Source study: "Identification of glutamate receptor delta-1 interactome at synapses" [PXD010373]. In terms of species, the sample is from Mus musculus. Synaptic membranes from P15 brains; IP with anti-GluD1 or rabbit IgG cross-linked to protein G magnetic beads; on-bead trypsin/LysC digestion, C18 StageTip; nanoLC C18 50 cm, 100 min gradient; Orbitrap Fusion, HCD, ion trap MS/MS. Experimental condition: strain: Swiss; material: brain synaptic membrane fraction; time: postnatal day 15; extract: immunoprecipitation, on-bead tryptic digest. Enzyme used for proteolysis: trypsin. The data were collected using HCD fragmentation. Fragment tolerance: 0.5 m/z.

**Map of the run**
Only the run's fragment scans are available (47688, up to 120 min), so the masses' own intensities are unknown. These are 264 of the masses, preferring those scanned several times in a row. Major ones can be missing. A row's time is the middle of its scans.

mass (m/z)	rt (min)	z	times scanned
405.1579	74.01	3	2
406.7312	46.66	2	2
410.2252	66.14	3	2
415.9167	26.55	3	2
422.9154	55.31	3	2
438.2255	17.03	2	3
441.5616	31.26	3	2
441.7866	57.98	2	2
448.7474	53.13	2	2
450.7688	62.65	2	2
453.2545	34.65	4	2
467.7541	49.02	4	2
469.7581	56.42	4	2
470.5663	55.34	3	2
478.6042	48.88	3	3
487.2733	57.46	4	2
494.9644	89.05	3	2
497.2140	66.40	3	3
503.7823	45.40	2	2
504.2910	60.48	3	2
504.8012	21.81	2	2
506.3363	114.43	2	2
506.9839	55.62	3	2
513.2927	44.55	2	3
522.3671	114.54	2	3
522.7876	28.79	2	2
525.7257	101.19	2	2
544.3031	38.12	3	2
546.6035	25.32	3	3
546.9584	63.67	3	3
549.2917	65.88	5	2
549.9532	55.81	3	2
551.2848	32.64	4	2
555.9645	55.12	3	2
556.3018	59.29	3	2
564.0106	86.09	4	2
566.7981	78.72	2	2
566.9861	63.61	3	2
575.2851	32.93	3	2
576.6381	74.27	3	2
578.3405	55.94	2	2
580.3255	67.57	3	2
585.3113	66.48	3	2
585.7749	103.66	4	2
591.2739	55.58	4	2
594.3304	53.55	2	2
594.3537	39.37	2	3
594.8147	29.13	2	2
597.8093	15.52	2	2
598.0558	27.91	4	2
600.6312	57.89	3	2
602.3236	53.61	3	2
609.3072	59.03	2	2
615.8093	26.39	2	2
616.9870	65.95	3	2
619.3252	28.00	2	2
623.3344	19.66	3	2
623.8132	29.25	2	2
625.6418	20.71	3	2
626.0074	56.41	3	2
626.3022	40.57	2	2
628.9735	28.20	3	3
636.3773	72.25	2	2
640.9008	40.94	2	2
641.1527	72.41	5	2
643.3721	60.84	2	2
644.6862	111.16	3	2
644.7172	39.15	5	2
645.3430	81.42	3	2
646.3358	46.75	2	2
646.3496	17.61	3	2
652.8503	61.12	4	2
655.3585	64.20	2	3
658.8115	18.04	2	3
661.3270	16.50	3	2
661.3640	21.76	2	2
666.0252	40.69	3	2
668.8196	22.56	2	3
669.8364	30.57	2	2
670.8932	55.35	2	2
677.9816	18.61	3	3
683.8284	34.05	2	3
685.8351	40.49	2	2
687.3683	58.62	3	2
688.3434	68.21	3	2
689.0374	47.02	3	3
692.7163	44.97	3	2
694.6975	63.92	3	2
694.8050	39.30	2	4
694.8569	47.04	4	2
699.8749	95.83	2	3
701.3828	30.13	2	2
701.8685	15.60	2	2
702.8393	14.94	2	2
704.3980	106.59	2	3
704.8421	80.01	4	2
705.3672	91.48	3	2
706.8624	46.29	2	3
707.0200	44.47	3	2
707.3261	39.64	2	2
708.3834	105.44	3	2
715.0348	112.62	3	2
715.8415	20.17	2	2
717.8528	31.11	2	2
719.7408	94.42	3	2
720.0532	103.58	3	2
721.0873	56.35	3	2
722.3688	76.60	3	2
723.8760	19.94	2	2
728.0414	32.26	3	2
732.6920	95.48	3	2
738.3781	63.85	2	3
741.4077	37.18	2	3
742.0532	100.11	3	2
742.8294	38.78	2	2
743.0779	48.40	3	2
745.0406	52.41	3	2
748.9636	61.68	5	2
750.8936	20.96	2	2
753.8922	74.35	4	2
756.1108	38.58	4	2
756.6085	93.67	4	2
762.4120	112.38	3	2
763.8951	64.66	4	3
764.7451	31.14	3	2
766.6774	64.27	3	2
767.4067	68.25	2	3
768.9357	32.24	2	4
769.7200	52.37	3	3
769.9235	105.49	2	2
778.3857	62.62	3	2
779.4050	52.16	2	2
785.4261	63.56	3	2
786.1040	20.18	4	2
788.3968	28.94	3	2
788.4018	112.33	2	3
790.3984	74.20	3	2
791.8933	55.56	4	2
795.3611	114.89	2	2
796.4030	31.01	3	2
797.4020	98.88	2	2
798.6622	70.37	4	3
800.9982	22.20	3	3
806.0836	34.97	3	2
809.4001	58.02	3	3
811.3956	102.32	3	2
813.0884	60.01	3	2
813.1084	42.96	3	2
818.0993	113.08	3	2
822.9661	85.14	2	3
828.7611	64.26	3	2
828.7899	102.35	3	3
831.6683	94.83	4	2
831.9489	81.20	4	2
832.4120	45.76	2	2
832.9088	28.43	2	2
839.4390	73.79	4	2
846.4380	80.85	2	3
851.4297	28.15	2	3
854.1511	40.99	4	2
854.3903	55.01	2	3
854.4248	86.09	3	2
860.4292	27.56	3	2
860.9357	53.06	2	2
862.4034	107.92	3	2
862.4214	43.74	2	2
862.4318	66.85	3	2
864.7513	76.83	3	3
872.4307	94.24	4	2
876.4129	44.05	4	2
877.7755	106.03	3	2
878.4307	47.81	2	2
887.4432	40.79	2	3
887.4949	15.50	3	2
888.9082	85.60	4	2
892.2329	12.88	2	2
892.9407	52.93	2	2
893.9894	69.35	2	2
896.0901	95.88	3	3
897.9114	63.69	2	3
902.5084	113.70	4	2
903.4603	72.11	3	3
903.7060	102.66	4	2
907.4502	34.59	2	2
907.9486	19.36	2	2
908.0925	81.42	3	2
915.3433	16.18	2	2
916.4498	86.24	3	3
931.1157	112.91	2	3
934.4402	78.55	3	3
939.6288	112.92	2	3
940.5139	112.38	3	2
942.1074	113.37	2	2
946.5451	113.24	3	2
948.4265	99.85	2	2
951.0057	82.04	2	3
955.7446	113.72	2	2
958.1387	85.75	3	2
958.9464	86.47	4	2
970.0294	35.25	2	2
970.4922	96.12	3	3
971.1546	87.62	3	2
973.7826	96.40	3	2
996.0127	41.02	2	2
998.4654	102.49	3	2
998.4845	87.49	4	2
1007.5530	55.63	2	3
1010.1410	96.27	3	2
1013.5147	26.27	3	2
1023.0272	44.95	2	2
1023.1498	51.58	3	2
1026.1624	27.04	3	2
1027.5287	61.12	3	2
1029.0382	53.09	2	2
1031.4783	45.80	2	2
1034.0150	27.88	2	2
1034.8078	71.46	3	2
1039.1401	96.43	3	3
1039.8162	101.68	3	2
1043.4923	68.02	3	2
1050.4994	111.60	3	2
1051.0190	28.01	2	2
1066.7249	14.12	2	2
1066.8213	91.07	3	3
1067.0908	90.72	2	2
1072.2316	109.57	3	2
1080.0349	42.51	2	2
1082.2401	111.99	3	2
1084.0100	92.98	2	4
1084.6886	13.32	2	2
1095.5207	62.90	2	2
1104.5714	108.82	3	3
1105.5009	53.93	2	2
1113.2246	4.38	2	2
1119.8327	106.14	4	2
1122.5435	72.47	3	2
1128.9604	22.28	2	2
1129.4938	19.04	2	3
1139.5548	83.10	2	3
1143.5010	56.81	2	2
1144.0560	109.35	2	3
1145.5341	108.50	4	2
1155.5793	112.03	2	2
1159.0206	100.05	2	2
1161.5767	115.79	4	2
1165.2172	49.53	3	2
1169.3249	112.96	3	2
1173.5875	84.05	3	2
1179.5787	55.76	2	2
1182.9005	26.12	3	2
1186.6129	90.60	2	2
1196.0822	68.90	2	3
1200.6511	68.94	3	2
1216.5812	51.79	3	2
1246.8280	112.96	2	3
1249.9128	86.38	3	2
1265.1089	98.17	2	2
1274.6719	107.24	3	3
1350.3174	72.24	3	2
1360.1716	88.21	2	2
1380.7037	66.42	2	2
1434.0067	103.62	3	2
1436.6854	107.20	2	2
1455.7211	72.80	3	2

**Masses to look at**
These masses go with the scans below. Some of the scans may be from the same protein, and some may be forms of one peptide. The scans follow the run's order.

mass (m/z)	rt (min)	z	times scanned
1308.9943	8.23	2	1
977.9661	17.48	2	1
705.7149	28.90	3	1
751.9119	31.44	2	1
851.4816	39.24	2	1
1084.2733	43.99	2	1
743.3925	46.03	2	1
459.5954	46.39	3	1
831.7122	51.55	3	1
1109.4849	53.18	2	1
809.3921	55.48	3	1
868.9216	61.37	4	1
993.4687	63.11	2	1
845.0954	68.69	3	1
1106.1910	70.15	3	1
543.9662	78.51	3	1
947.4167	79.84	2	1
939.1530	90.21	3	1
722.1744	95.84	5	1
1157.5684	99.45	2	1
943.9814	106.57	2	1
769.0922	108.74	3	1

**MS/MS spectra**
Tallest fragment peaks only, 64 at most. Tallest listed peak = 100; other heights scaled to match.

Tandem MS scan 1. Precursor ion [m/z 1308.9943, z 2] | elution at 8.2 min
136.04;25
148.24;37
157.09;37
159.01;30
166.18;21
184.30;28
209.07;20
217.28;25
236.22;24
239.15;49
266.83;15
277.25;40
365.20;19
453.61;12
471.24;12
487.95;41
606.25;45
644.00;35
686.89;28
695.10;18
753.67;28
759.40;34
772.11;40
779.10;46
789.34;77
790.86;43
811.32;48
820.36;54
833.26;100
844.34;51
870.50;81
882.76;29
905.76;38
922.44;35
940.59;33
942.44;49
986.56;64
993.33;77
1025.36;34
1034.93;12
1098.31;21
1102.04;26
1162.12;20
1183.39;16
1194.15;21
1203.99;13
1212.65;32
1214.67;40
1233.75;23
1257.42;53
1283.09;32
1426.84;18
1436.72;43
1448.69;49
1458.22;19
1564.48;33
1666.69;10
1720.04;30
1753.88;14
Peak identities: none
Suggested sequence: no reliable match

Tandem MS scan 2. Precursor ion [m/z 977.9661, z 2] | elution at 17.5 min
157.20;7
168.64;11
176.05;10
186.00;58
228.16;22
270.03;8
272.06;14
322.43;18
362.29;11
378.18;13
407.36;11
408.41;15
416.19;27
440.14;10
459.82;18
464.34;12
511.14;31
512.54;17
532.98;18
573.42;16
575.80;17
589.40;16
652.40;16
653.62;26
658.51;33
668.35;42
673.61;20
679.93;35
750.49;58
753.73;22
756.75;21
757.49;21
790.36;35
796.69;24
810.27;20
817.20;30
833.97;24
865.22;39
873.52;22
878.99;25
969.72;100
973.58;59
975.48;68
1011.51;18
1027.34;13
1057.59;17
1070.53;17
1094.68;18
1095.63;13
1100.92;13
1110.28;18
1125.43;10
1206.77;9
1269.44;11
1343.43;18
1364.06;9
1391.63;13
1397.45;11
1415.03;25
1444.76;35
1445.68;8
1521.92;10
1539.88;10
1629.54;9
Peak identities: 1444.76 -> y(14); 658.51 -> y(6); 511.14 -> b(5); 416.19 -> y(4); 228.16 -> b(2); 1343.43 -> y(13); 272.06 -> y(2); 378.18 -> b(4)-H2O; 1539.88 -> b(15); 1206.77 -> y(12); 1445.68 -> y(14) iso1; 157.20 -> y(1)-H2O
Suggested sequence: RAPADTHSSSAESIEGSPR - 90%

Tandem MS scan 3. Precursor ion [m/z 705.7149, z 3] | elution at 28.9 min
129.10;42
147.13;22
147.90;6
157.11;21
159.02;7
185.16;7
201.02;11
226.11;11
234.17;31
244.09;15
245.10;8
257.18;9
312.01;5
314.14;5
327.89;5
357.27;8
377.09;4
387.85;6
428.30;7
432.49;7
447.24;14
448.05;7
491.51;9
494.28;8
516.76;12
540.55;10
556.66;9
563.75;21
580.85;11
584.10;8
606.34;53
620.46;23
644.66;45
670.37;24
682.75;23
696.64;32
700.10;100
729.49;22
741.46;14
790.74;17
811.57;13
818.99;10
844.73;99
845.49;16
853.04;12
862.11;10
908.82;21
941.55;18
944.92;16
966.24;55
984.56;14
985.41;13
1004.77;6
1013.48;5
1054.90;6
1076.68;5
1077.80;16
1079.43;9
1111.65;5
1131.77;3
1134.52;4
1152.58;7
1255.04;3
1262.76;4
Peak identities: 700.10 -> p-H2O³⁺; 844.73 -> y(15)²⁺; 966.24 -> y(17)²⁺; 606.34 -> y(16)³⁺; 644.66 -> y(17)³⁺; 129.10 -> y(1)-H2O; 234.17 -> y(2); 620.46 -> b(11)²⁺; 147.13 -> y(1); 729.49 -> y(7)-H2O; 908.82 -> y(16)²⁺; 157.11 -> a(2); 941.55 -> b(17)²⁺; 741.46 -> b(13)²⁺; 556.66 -> b(10)²⁺; 428.30 -> b(4); 185.16 -> b(2); 1004.77 -> y(9); 1111.65 -> b(10); 1013.48 -> y(18)-H2O²⁺
Suggested sequence: ALDKPSRLTEKELAEAESK - 99%

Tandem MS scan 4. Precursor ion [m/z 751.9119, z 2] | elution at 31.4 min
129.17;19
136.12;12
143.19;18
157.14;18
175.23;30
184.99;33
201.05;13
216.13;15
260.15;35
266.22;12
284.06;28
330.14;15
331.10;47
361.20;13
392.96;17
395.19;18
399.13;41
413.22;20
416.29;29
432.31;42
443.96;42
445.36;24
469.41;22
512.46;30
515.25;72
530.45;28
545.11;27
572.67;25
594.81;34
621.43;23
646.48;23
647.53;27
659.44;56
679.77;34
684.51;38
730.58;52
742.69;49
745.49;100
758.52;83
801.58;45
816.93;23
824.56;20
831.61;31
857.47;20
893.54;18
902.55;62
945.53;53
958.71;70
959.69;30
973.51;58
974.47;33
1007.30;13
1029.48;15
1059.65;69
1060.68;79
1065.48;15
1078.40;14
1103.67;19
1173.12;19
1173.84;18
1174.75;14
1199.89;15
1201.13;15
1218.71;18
Peak identities: 745.49 -> b(8); 758.52 -> y(6); 958.71 -> y(8); 1059.65 -> y(9); 659.44 -> y(5); 742.69 -> p-H2O²⁺; 331.10 -> b(4); 432.31 -> y(3); 260.15 -> b(3); 959.69 -> y(8) iso1; 175.23 -> y(1); 416.29 -> a(5); 530.45 -> y(9)²⁺; 646.48 -> b(7); 857.47 -> y(7); 157.14 -> y(1)-H2O
Suggested sequence: SGDALTTVVVKQER - 99%

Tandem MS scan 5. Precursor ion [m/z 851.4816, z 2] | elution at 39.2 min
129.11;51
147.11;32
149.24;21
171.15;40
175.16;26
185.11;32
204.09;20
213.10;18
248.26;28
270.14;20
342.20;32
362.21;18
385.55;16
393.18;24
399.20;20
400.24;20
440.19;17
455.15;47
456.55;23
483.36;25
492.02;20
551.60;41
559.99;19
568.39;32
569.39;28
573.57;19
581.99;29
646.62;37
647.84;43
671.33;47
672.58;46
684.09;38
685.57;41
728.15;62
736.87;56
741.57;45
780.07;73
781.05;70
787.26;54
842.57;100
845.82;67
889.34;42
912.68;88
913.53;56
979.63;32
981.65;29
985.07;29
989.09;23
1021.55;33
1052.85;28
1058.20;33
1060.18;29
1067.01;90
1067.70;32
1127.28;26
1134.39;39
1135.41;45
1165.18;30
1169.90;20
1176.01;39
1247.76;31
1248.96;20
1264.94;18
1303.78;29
Peak identities: 842.57 -> p-H2O²⁺; 455.15 -> b(4); 1134.39 -> y(9); 1021.55 -> y(8); 185.11 -> a(2); 147.11 -> y(1); 342.20 -> b(3); 568.39 -> b(5); 1247.76 -> y(10); 362.21 -> y(3); 213.10 -> b(2)
Suggested sequence: IVEILLMKDRETNK - 99%

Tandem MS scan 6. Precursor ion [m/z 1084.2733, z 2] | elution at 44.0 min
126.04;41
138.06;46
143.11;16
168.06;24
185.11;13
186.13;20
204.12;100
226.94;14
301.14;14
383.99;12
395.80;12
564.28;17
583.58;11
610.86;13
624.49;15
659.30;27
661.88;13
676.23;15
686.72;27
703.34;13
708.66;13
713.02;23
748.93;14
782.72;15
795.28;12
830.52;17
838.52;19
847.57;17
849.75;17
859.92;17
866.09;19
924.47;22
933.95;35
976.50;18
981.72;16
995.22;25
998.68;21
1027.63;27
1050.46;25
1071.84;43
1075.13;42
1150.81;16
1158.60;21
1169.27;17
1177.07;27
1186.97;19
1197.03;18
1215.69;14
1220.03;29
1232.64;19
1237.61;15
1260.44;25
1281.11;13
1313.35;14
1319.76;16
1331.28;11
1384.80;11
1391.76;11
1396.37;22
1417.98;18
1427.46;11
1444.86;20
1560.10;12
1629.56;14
Peak identities: none
Suggested sequence: not identified

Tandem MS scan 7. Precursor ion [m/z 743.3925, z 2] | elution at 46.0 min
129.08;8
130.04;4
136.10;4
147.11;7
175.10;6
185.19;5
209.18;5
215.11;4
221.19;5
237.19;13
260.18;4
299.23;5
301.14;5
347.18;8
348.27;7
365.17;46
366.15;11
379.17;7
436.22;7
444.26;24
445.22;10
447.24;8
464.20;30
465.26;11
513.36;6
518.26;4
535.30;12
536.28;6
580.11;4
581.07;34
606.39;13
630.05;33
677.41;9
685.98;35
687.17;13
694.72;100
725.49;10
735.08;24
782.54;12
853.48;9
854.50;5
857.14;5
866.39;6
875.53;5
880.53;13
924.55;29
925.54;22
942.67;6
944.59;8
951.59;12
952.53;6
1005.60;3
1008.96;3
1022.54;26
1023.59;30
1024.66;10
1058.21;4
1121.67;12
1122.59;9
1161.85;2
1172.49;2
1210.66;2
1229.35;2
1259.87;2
Peak identities: 694.72 -> y(6); 365.17 -> y(3); 464.20 -> y(4); 1022.54 -> b(9); 1121.67 -> b(10); 465.26 -> y(4) iso1; 366.15 -> y(3) iso1; 677.41 -> y(6)-NH3; 129.08 -> y(1)-H2O; 147.11 -> y(1); 513.36 -> y(9)²⁺; 875.53 -> b(8)-H2O; 136.10 -> Imm-Y
Suggested sequence: LHIPPAYTEVMSK - 98%

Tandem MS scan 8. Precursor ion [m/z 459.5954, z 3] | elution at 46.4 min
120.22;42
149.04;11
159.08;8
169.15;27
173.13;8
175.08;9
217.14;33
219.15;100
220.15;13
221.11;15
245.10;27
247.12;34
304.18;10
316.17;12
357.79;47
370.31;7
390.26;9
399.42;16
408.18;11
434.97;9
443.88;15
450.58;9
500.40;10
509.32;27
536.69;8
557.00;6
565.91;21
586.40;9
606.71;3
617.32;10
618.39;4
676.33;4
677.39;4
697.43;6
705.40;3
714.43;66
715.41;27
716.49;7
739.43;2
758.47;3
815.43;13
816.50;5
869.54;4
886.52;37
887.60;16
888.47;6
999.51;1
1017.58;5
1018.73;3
Peak identities: 219.15 -> a(2); 714.43 -> y(6); 357.79 -> y(6)²⁺; 120.22 -> Imm-F; 886.52 -> y(8); 247.12 -> b(2); 509.32 -> y(9)²⁺; 715.41 -> y(6) iso1; 565.91 -> y(10)²⁺; 887.60 -> y(8) iso1; 399.42 -> y(7)-H2O²⁺; 443.88 -> y(8)²⁺; 815.43 -> y(7); 408.18 -> y(7)²⁺; 617.32 -> y(5); 500.40 -> y(9)-H2O²⁺; 434.97 -> y(8)-H2O²⁺; 390.26 -> y(3); 557.00 -> y(10)-H2O²⁺; 697.43 -> y(6)-NH3; 1017.58 -> y(9); 816.50 -> y(7) iso1; 618.39 -> y(5) iso1; 869.54 -> y(8)-NH3; 1018.73 -> y(9) iso1; 999.51 -> y(9)-H2O
Suggested sequence: FVLMATPNLSRK - 99%

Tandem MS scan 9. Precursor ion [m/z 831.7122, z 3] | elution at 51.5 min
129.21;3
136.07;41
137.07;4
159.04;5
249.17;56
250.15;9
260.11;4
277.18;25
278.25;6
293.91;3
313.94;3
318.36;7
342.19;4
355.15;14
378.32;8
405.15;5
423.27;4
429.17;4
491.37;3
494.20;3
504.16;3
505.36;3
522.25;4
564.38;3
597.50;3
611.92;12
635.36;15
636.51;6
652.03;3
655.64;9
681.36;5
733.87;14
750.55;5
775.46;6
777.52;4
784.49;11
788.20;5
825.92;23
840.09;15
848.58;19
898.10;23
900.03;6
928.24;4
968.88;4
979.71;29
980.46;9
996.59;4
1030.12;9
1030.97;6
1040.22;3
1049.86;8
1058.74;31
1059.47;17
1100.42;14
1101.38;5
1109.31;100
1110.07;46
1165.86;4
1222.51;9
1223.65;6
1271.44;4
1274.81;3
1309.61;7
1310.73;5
Peak identities: 1109.31 -> y(20)²⁺; 249.17 -> a(2); 136.07 -> Imm-Y; 1058.74 -> y(19)²⁺; 979.71 -> y(17)²⁺; 277.18 -> b(2); 825.92 -> p-H2O³⁺; 898.10 -> y(16)²⁺; 848.58 -> y(15)²⁺; 635.36 -> y(6); 733.87 -> y(20)-H2O³⁺; 611.92 -> y(11)²⁺; 784.49 -> y(14)²⁺; 1030.12 -> y(18)²⁺; 655.64 -> y(12)²⁺; 1222.51 -> y(11); 378.32 -> b(3); 1309.61 -> y(12); 318.36 -> y(6)²⁺; 1223.65 -> y(11) iso1; 750.55 -> y(7); 1310.73 -> y(12) iso1; 996.59 -> y(9); 1271.44 -> b(11); 129.21 -> y(1)-H2O; 564.38 -> y(5)
Suggested sequence: YLTGTYVQEESPEDMDAGGRFK - 99%

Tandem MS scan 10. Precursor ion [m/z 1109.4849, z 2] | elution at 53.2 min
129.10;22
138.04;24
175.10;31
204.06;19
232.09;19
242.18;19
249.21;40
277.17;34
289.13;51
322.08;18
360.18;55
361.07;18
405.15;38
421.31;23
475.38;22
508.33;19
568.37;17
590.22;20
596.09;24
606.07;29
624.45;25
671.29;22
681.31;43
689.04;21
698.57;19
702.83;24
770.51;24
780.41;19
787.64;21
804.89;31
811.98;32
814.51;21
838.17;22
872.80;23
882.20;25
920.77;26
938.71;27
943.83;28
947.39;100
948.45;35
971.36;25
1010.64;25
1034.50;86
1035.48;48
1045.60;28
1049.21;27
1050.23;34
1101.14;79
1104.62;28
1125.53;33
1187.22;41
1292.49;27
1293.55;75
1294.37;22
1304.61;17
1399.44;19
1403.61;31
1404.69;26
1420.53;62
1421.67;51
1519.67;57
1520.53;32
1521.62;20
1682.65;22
Compared with scan 9, this peptide measures about 275.16 Da lighter. Recurring here: that scan's b(2). Moved by the same mass: scan 9's y(5) to 289.13 (y(3) here), y(6) to 360.18 (y(4) here), y(7) to 475.38 (y(5) here), y(11) to 947.39 (y(9) here), y(12) to 1034.50 (y(10) here).
Peak identities: 947.39 -> y(9); 1034.50 -> y(10); 1420.53 -> y(13); 1519.67 -> y(14); 360.18 -> y(4); 289.13 -> y(3); 1421.67 -> y(13) iso1; 1035.48 -> y(10) iso1; 681.31 -> b(6)-H2O; 249.21 -> a(2); 948.45 -> y(9) iso1; 277.17 -> b(2); 1520.53 -> y(14) iso1; 175.10 -> y(1); 1292.49 -> y(12); 920.77 -> y(17)²⁺; 971.36 -> y(18)²⁺; 1682.65 -> y(15); 671.29 -> a(6); 475.38 -> y(5); 508.33 -> a(5); 232.09 -> y(2); 780.41 -> b(7)-H2O; 361.07 -> y(4) iso1
Suggested sequence: YLTGTYVQEESPEDMDAGGR - 99%

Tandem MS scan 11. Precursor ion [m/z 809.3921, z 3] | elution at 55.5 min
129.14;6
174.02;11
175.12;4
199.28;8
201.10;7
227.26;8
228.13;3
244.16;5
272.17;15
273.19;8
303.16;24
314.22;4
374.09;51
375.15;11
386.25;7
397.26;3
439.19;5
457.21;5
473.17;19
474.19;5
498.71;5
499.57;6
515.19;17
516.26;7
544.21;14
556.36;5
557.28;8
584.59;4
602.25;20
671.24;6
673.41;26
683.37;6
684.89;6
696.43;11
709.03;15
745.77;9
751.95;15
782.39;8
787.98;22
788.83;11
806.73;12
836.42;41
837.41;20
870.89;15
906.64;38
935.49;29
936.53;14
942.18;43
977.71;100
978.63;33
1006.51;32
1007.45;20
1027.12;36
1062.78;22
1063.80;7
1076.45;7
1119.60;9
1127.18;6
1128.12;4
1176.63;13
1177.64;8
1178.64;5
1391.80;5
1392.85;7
Peak identities: 977.71 -> y(18)²⁺; 374.09 -> b(3); 942.18 -> y(17)²⁺; 906.64 -> y(16)²⁺; 1027.12 -> y(19)²⁺; 935.49 -> b(17)²⁺; 303.16 -> b(2); 1062.78 -> y(20)²⁺; 473.17 -> b(4); 272.17 -> y(2); 709.03 -> y(20)³⁺; 870.89 -> y(15)²⁺; 544.21 -> b(5); 806.73 -> y(14)²⁺; 174.02 -> b(1); 375.15 -> b(3) iso1; 557.28 -> y(5); 201.10 -> y(3)²⁺; 1127.18 -> y(21)²⁺; 474.19 -> b(4) iso1
Suggested sequence: [Acetyl]-MEAVAAAEVTERKPDNDGVEPR - 99%

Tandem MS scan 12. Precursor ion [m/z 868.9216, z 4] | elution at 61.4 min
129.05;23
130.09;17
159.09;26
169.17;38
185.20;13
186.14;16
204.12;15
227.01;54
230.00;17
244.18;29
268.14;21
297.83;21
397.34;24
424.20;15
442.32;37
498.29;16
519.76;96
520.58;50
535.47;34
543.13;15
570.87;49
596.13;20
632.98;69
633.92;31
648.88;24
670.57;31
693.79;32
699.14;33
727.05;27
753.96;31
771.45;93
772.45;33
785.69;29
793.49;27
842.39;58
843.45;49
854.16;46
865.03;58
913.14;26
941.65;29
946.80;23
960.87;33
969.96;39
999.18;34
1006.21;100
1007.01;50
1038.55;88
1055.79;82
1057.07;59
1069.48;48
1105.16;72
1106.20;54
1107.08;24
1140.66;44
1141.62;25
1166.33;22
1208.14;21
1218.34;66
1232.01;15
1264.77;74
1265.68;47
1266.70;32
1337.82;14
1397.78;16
Peak identities: 1006.21 -> b(19)²⁺; 519.76 -> y(11)²⁺; 771.45 -> y(8); 1038.55 -> y(11); 1055.79 -> b(20)²⁺; 1264.77 -> y(13); 1105.16 -> b(21)²⁺; 632.98 -> b(18)³⁺ or y(13)²⁺; 1218.34 -> b(23)²⁺; 842.39 -> y(9); 570.87 -> b(11)²⁺; 1069.48 -> b(10); 1265.68 -> y(13) iso1; 1140.66 -> b(11); 442.32 -> b(9)²⁺; 535.47 -> b(10)²⁺; 772.45 -> y(8) iso1; 699.14 -> b(7); 941.65 -> y(10); 159.09 -> Imm-W; 913.14 -> b(17)²⁺; 1141.62 -> b(11) iso1; 129.05 -> a(1) or y(1)-H2O; 498.29 -> y(5)-NH3
Suggested sequence: RHSSSGSLAWAPDDEVEADVVPEPVAGAQPAAEK - 90%

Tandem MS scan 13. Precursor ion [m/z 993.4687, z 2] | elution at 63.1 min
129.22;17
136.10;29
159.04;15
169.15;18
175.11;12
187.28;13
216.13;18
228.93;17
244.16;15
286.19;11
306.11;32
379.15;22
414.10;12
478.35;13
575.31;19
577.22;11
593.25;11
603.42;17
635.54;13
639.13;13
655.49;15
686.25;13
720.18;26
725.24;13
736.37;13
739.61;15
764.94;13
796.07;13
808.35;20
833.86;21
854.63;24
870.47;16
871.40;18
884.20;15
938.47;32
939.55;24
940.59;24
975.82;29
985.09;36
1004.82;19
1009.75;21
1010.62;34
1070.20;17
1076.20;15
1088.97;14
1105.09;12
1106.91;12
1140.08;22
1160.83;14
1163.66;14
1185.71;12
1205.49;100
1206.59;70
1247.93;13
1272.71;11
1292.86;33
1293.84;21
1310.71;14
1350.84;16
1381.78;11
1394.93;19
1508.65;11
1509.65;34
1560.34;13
Peak identities: 1205.49 -> y(11); 1206.59 -> y(11) iso1; 1292.86 -> y(12); 938.47 -> y(8); 306.11 -> y(2); 136.10 -> Imm-Y; 939.55 -> y(8) iso1; 379.15 -> b(3); 1293.84 -> y(12) iso1; 1009.75 -> y(9); 575.31 -> b(5)-H2O; 216.13 -> b(2); 603.42 -> y(11)²⁺; 655.49 -> y(5); 725.24 -> y(6)-NH3; 478.35 -> b(4); 175.11 -> y(1); 593.25 -> b(5); 1508.65 -> y(14)
Suggested sequence: QSYVDTSPVAPVSYADMR - 95%

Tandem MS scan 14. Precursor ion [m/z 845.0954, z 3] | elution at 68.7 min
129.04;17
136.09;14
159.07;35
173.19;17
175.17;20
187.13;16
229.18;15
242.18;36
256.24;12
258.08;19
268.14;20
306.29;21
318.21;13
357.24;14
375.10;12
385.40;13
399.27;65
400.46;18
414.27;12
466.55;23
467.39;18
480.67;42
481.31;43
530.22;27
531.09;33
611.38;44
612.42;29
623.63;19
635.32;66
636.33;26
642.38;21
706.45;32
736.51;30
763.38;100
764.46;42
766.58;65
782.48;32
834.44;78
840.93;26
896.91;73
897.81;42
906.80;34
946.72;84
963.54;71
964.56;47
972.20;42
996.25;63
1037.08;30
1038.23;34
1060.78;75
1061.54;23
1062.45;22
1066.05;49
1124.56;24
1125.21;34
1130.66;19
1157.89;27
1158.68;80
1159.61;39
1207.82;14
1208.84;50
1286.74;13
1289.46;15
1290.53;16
Peak identities: 763.38 -> y(7); 946.72 -> y(18)²⁺; 834.44 -> y(8); 1060.78 -> y(20)²⁺; 896.91 -> y(17)²⁺; 963.54 -> y(9); 635.32 -> y(5); 996.25 -> y(19)²⁺; 964.56 -> y(9) iso1; 764.46 -> y(7) iso1; 706.45 -> y(6); 736.51 -> b(14)²⁺; 636.33 -> y(5) iso1; 1124.56 -> y(21)²⁺; 642.38 -> b(6); 175.17 -> y(1); 268.14 -> b(3)-H2O; 258.08 -> a(3); 173.19 -> b(2); 357.24 -> y(3)-H2O; 136.09 -> Imm-Y; 318.21 -> y(5)²⁺; 375.10 -> y(3); 414.27 -> b(4)
Suggested sequence: ATLQEVVGLRSDMAVEAGAPYAER - 99%

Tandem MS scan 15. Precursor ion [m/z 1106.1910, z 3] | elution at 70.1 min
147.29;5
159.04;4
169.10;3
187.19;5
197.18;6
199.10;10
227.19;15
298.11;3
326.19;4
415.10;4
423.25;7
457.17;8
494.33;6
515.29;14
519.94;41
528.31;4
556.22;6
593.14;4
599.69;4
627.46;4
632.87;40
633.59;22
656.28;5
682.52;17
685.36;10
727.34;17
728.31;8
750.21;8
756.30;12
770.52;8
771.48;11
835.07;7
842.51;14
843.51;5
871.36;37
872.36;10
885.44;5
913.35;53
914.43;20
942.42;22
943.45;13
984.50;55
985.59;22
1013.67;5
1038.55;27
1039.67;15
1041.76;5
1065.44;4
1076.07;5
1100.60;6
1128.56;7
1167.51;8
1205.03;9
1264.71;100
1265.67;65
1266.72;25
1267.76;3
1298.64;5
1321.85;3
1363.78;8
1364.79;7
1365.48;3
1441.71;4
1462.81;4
Relative to scan 12, this peptide measures about 156.11 Da lighter. Shared peaks include scan 12's y(8), y(9), y(11), y(11)²⁺ and y(13). Shifted by that mass, divided by the ion's charge: scan 12's b(10) to 913.35 (b(9) here), b(10)²⁺ to 457.17 (b(9)²⁺ here), b(11) to 984.50 (b(10) here), b(17)²⁺ to 835.07 (b(16)²⁺ here).
Peak identities: 1264.71 -> y(13); 1265.67 -> y(13) iso1; 984.50 -> b(10); 913.35 -> b(9); 519.94 -> y(11)²⁺; 632.87 -> y(13)²⁺; 1038.55 -> y(11); 985.59 -> b(10) iso1; 914.43 -> b(9) iso1; 727.34 -> b(8); 682.52 -> y(14)²⁺; 1039.67 -> y(11) iso1; 842.51 -> y(9); 515.29 -> y(5); 771.48 -> y(8); 770.52 -> b(15)²⁺; 1167.51 -> y(12) or y(23)²⁺; 728.31 -> b(8) iso1; 457.17 -> b(9)²⁺; 1363.78 -> y(14); 835.07 -> b(16)²⁺; 1364.79 -> y(14) iso1; 197.18 -> a(2); 885.44 -> a(9); 656.28 -> b(7); 843.51 -> y(9) iso1; 159.04 -> Imm-W; 1462.81 -> y(15)
Suggested sequence: HSSSGSLAWAPDDEVEADVVPEPVAGAQPAAEK - 90%

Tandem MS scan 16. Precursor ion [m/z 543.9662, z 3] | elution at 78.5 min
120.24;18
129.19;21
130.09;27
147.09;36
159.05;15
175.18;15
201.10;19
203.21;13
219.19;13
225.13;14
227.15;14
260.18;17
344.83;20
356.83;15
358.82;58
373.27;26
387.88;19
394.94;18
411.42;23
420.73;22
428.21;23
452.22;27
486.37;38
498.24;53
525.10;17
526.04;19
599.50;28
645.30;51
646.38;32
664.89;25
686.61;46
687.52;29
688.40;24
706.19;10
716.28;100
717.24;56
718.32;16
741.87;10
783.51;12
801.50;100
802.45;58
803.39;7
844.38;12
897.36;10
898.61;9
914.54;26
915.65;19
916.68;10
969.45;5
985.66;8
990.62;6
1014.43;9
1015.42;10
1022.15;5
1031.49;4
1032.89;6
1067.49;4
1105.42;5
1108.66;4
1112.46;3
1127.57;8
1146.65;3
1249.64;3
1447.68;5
Peak identities: 716.28 -> b(7); 801.50 -> y(7); 802.45 -> y(7) iso1; 358.82 -> b(7)²⁺; 717.24 -> b(7) iso1; 498.24 -> b(5); 645.30 -> b(6); 686.61 -> y(6); 486.37 -> y(4); 147.09 -> y(1); 599.50 -> y(5); 130.09 -> y(1)-NH3; 914.54 -> y(8); 373.27 -> y(3); 129.19 -> y(1)-H2O; 915.65 -> y(8) iso1; 260.18 -> y(2); 225.13 -> b(2); 783.51 -> y(7)-H2O; 985.66 -> y(9); 1031.49 -> b(10)
Suggested sequence: SHSGEFALDSILLLK - 99%

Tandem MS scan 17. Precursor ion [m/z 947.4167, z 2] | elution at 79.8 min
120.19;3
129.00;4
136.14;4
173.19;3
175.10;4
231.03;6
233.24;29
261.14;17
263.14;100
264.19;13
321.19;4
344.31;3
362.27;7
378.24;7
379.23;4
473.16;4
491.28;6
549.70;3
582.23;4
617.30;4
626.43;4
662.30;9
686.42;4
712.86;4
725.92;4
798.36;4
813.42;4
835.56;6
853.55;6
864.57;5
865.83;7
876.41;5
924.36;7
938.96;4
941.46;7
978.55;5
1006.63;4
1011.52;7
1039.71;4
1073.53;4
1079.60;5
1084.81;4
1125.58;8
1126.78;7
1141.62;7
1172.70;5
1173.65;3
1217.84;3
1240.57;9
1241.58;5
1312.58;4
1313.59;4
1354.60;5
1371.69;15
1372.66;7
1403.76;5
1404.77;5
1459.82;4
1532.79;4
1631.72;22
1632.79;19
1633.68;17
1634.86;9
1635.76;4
Peak identities: 263.14 -> y(2); 233.24 -> a(2); 1631.72 -> b(14); 1632.79 -> b(14) iso1; 1633.68 -> y(14); 261.14 -> b(2); 1634.86 -> y(14) iso1; 1240.57 -> y(11); 1125.58 -> y(10); 362.27 -> b(3); 378.24 -> y(3); 1011.52 -> y(9); 491.28 -> b(4); 853.55 -> y(7); 1403.76 -> y(12); 1241.58 -> y(11) iso1; 1404.77 -> y(12) iso1; 1532.79 -> y(13); 1459.82 -> b(12); 582.23 -> y(5); 136.14 -> Imm-Y; 626.43 -> a(5); 1312.58 -> b(11); 344.31 -> b(3)-H2O
Suggested sequence: FITEYDNSARDFGDPF - 99%

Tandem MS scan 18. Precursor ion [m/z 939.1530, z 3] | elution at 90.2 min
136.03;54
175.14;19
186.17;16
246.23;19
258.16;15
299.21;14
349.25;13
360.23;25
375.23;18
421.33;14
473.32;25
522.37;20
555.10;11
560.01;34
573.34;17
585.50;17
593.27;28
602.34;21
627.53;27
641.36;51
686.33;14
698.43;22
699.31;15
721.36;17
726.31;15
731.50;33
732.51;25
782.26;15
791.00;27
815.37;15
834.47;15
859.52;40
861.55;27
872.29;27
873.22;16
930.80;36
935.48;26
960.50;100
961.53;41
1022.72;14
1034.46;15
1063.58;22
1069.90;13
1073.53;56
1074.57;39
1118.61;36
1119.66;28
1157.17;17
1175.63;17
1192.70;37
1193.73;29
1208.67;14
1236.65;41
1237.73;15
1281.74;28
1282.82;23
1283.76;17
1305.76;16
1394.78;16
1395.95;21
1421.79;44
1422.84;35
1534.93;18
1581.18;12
Peak identities: 960.50 -> y(8); 1073.53 -> y(9); 136.03 -> Imm-Y; 641.36 -> b(10)²⁺; 1421.79 -> y(12); 961.53 -> y(8) iso1; 1236.65 -> y(10); 859.52 -> y(7); 1074.57 -> y(9) iso1; 1118.61 -> b(9); 1422.84 -> y(12) iso1; 560.01 -> b(9)²⁺; 731.50 -> y(6); 1281.74 -> b(10); 1119.66 -> b(9) iso1; 872.29 -> b(14)²⁺; 861.55 -> b(7); 473.32 -> y(4); 360.23 -> y(3); 1282.82 -> b(10) iso1; 602.34 -> y(5); 175.14 -> y(1); 246.23 -> y(2); 375.23 -> b(3); 1534.93 -> y(13); 585.50 -> b(5); 1394.78 -> b(11); 1237.73 -> y(10) iso1; 726.31 -> b(12)²⁺
Suggested sequence: FRAPLLYEQYIGQYLTQEELNAR - 99%

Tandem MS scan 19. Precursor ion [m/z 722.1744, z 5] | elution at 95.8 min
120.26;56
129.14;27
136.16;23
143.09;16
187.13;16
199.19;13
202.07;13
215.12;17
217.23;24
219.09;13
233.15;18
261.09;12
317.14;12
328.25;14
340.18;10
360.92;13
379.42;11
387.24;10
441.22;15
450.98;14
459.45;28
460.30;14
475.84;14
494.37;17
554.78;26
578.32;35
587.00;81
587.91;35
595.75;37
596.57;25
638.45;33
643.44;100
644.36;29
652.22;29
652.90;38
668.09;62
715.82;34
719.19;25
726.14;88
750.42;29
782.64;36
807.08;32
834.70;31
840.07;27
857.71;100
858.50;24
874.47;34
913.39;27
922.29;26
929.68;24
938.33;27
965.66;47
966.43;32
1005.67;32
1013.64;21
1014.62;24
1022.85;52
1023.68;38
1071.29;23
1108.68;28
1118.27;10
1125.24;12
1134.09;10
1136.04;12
Peak identities: 857.71 -> y(14)²⁺; 726.14 -> b(13)²⁺; 120.26 -> Imm-F; 1022.85 -> y(17)²⁺; 965.66 -> y(16)²⁺; 595.75 -> b(11)²⁺; 782.64 -> b(14)²⁺; 750.42 -> y(12)²⁺; 459.45 -> b(8)²⁺; 1108.68 -> y(9); 129.14 -> y(1)-H2O; 922.29 -> y(15)²⁺; 554.78 -> y(9)²⁺; 317.14 -> y(3)
Suggested sequence: KPPINHDDVSSIFLNSETIMFLHEIFHQGLK - 90%

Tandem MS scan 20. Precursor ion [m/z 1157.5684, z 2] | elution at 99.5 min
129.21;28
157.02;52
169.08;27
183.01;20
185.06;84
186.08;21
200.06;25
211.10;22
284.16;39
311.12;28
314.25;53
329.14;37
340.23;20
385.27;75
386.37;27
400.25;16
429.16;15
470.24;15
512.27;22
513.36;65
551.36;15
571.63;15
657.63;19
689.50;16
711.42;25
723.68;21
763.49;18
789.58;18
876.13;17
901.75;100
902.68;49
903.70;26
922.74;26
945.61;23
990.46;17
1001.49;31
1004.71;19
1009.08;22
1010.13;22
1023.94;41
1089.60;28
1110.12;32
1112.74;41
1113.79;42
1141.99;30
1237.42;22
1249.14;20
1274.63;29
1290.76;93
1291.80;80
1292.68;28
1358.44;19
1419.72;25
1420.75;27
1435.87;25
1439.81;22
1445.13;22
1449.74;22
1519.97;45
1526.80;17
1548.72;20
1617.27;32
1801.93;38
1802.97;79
Peak identities: 901.75 -> y(14)²⁺; 1290.76 -> y(10); 185.06 -> b(2); 1291.80 -> y(10) iso1; 385.27 -> y(3) or b(4); 513.36 -> b(5); 314.25 -> b(3); 157.02 -> a(2) or y(1)-H2O; 1801.93 -> y(14); 1420.75 -> y(11) iso1; 1419.72 -> y(11)
Suggested sequence: AIEAQPWVEPGYWESWPIR - 90%

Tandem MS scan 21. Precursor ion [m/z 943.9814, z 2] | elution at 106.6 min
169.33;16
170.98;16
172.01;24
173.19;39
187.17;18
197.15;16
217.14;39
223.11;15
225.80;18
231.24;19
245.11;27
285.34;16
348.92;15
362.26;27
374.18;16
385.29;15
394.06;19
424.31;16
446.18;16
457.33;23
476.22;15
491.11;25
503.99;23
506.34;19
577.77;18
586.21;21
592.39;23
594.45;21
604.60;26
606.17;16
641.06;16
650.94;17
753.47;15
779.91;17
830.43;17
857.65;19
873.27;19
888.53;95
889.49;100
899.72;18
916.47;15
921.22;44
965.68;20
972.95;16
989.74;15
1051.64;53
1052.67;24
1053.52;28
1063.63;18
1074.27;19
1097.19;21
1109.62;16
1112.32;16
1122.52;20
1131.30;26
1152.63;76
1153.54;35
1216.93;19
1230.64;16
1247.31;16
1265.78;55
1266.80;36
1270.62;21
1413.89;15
Peak identities: 888.53 -> y(7); 1152.63 -> y(9); 1265.78 -> y(10); 1051.64 -> y(8); 217.14 -> a(2); 1266.80 -> y(10) iso1; 1153.54 -> y(9) iso1; 245.11 -> b(2); 1052.67 -> y(8) iso1; 457.33 -> b(4)-H2O; 594.45 -> a(5); 374.18 -> b(3); 385.29 -> y(3)
Suggested sequence: MLETFLTYPMFQIPR - 99%

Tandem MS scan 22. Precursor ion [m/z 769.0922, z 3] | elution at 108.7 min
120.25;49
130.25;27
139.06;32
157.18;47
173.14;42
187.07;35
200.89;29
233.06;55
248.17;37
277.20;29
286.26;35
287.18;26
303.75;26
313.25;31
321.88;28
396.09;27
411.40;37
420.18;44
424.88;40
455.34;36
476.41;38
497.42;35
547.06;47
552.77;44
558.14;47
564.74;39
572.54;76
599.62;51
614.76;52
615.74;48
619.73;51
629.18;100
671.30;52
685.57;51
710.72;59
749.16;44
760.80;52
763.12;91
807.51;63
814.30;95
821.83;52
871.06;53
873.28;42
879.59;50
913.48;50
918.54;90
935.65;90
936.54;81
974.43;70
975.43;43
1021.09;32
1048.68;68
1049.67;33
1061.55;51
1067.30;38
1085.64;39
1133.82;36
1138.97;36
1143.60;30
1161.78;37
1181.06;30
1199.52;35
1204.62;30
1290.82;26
Peak identities: 629.18 -> b(10)²⁺; 814.30 -> b(13)²⁺; 763.12 -> p-H2O³⁺; 935.65 -> y(8); 572.54 -> b(9)²⁺; 1048.68 -> y(9); 807.51 -> y(7); 685.57 -> b(11)²⁺; 120.25 -> Imm-F; 1161.78 -> y(10); 248.17 -> y(2); 286.26 -> b(2); 1049.67 -> y(9) iso1; 313.25 -> b(5)²⁺; 1143.60 -> b(9); 200.89 -> b(3)²⁺; 130.25 -> y(1)-NH3; 1290.82 -> y(11)
Suggested sequence: ERNKPEIFELIQEIFAVTK at M+1 - 99%

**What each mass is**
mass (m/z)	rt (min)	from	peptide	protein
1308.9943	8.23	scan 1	unknown	-
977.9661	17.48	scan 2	RAPADTHSSSAESIEGSPR	Agap1
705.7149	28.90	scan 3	ALDKPSRLTEKELAEAESK	Pphln1
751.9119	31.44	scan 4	SGDALTTVVVKQER	Snip1
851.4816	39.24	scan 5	IVEILLMKDRETNK	Rbmxl1
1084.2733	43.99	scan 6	unknown	-
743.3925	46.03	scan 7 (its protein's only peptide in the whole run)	LHIPPAYTEVMSK	Tbc1d8b (rests on one peptide)
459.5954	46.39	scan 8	FVLMATPNLSRK	Agap1
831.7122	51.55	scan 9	YLTGTYVQEESPEDMDAGGRFK	Agap1
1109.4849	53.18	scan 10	YLTGTYVQEESPEDMDAGGR	Agap1
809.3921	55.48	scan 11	[Acetyl]-MEAVAAAEVTERKPDNDGVEPR	Ccdc97
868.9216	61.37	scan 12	RHSSSGSLAWAPDDEVEADVVPEPVAGAQPAAEK	Agap1
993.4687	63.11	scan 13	QSYVDTSPVAPVSYADMR	Irs1
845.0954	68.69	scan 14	ATLQEVVGLRSDMAVEAGAPYAER	Igsf8
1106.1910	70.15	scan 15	HSSSGSLAWAPDDEVEADVVPEPVAGAQPAAEK	Agap1
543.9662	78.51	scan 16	SHSGEFALDSILLLK	Lrrc61
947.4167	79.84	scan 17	FITEYDNSARDFGDPF	Pphln1
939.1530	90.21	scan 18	FRAPLLYEQYIGQYLTQEELNAR	Ccdc97
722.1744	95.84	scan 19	KPPINHDDVSSIFLNSETIMFLHEIFHQGLK	Rasgrf2
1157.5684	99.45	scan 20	AIEAQPWVEPGYWESWPIR	Lrrc61
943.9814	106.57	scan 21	MLETFLTYPMFQIPR	Rasgrf2
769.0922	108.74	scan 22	ERNKPEIFELIQEIFAVTK at M+1	Unc13a

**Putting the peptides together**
- Scans 2, 8, 9, 10, 12 and 15: 6 peptides of Arf-GAP with GTPase, ANK repeat and PH domain-containing protein 1 (Agap1, E9Q3K3). These scans cover residues 160-193, 283-301, 339-360 and 1030-1041 of its 1056 residues.
- Scans 3 and 17: 2 peptides of Periphilin-1 (Pphln1, Q8K2H1). These scans cover residues 231-249 and 366-381 of its 381 residues.
- Scans 11 and 18: 2 peptides of Coiled-coil domain-containing protein 97 (Ccdc97, Q9DBT3). These scans cover residues 1-22 and 179-201 of its 340 residues.
- Scans 16 and 20: 2 peptides of Leucine-rich repeat-containing protein 61 (Lrrc61, Q8R2R5). These scans cover residues 23-37 and 193-211 of its 259 residues.
- Scans 19 and 21: 2 peptides of Ras-specific guanine nucleotide-releasing factor 2 (Rasgrf2, P70392). These scans cover residues 281-311 and 376-390 of its 1189 residues.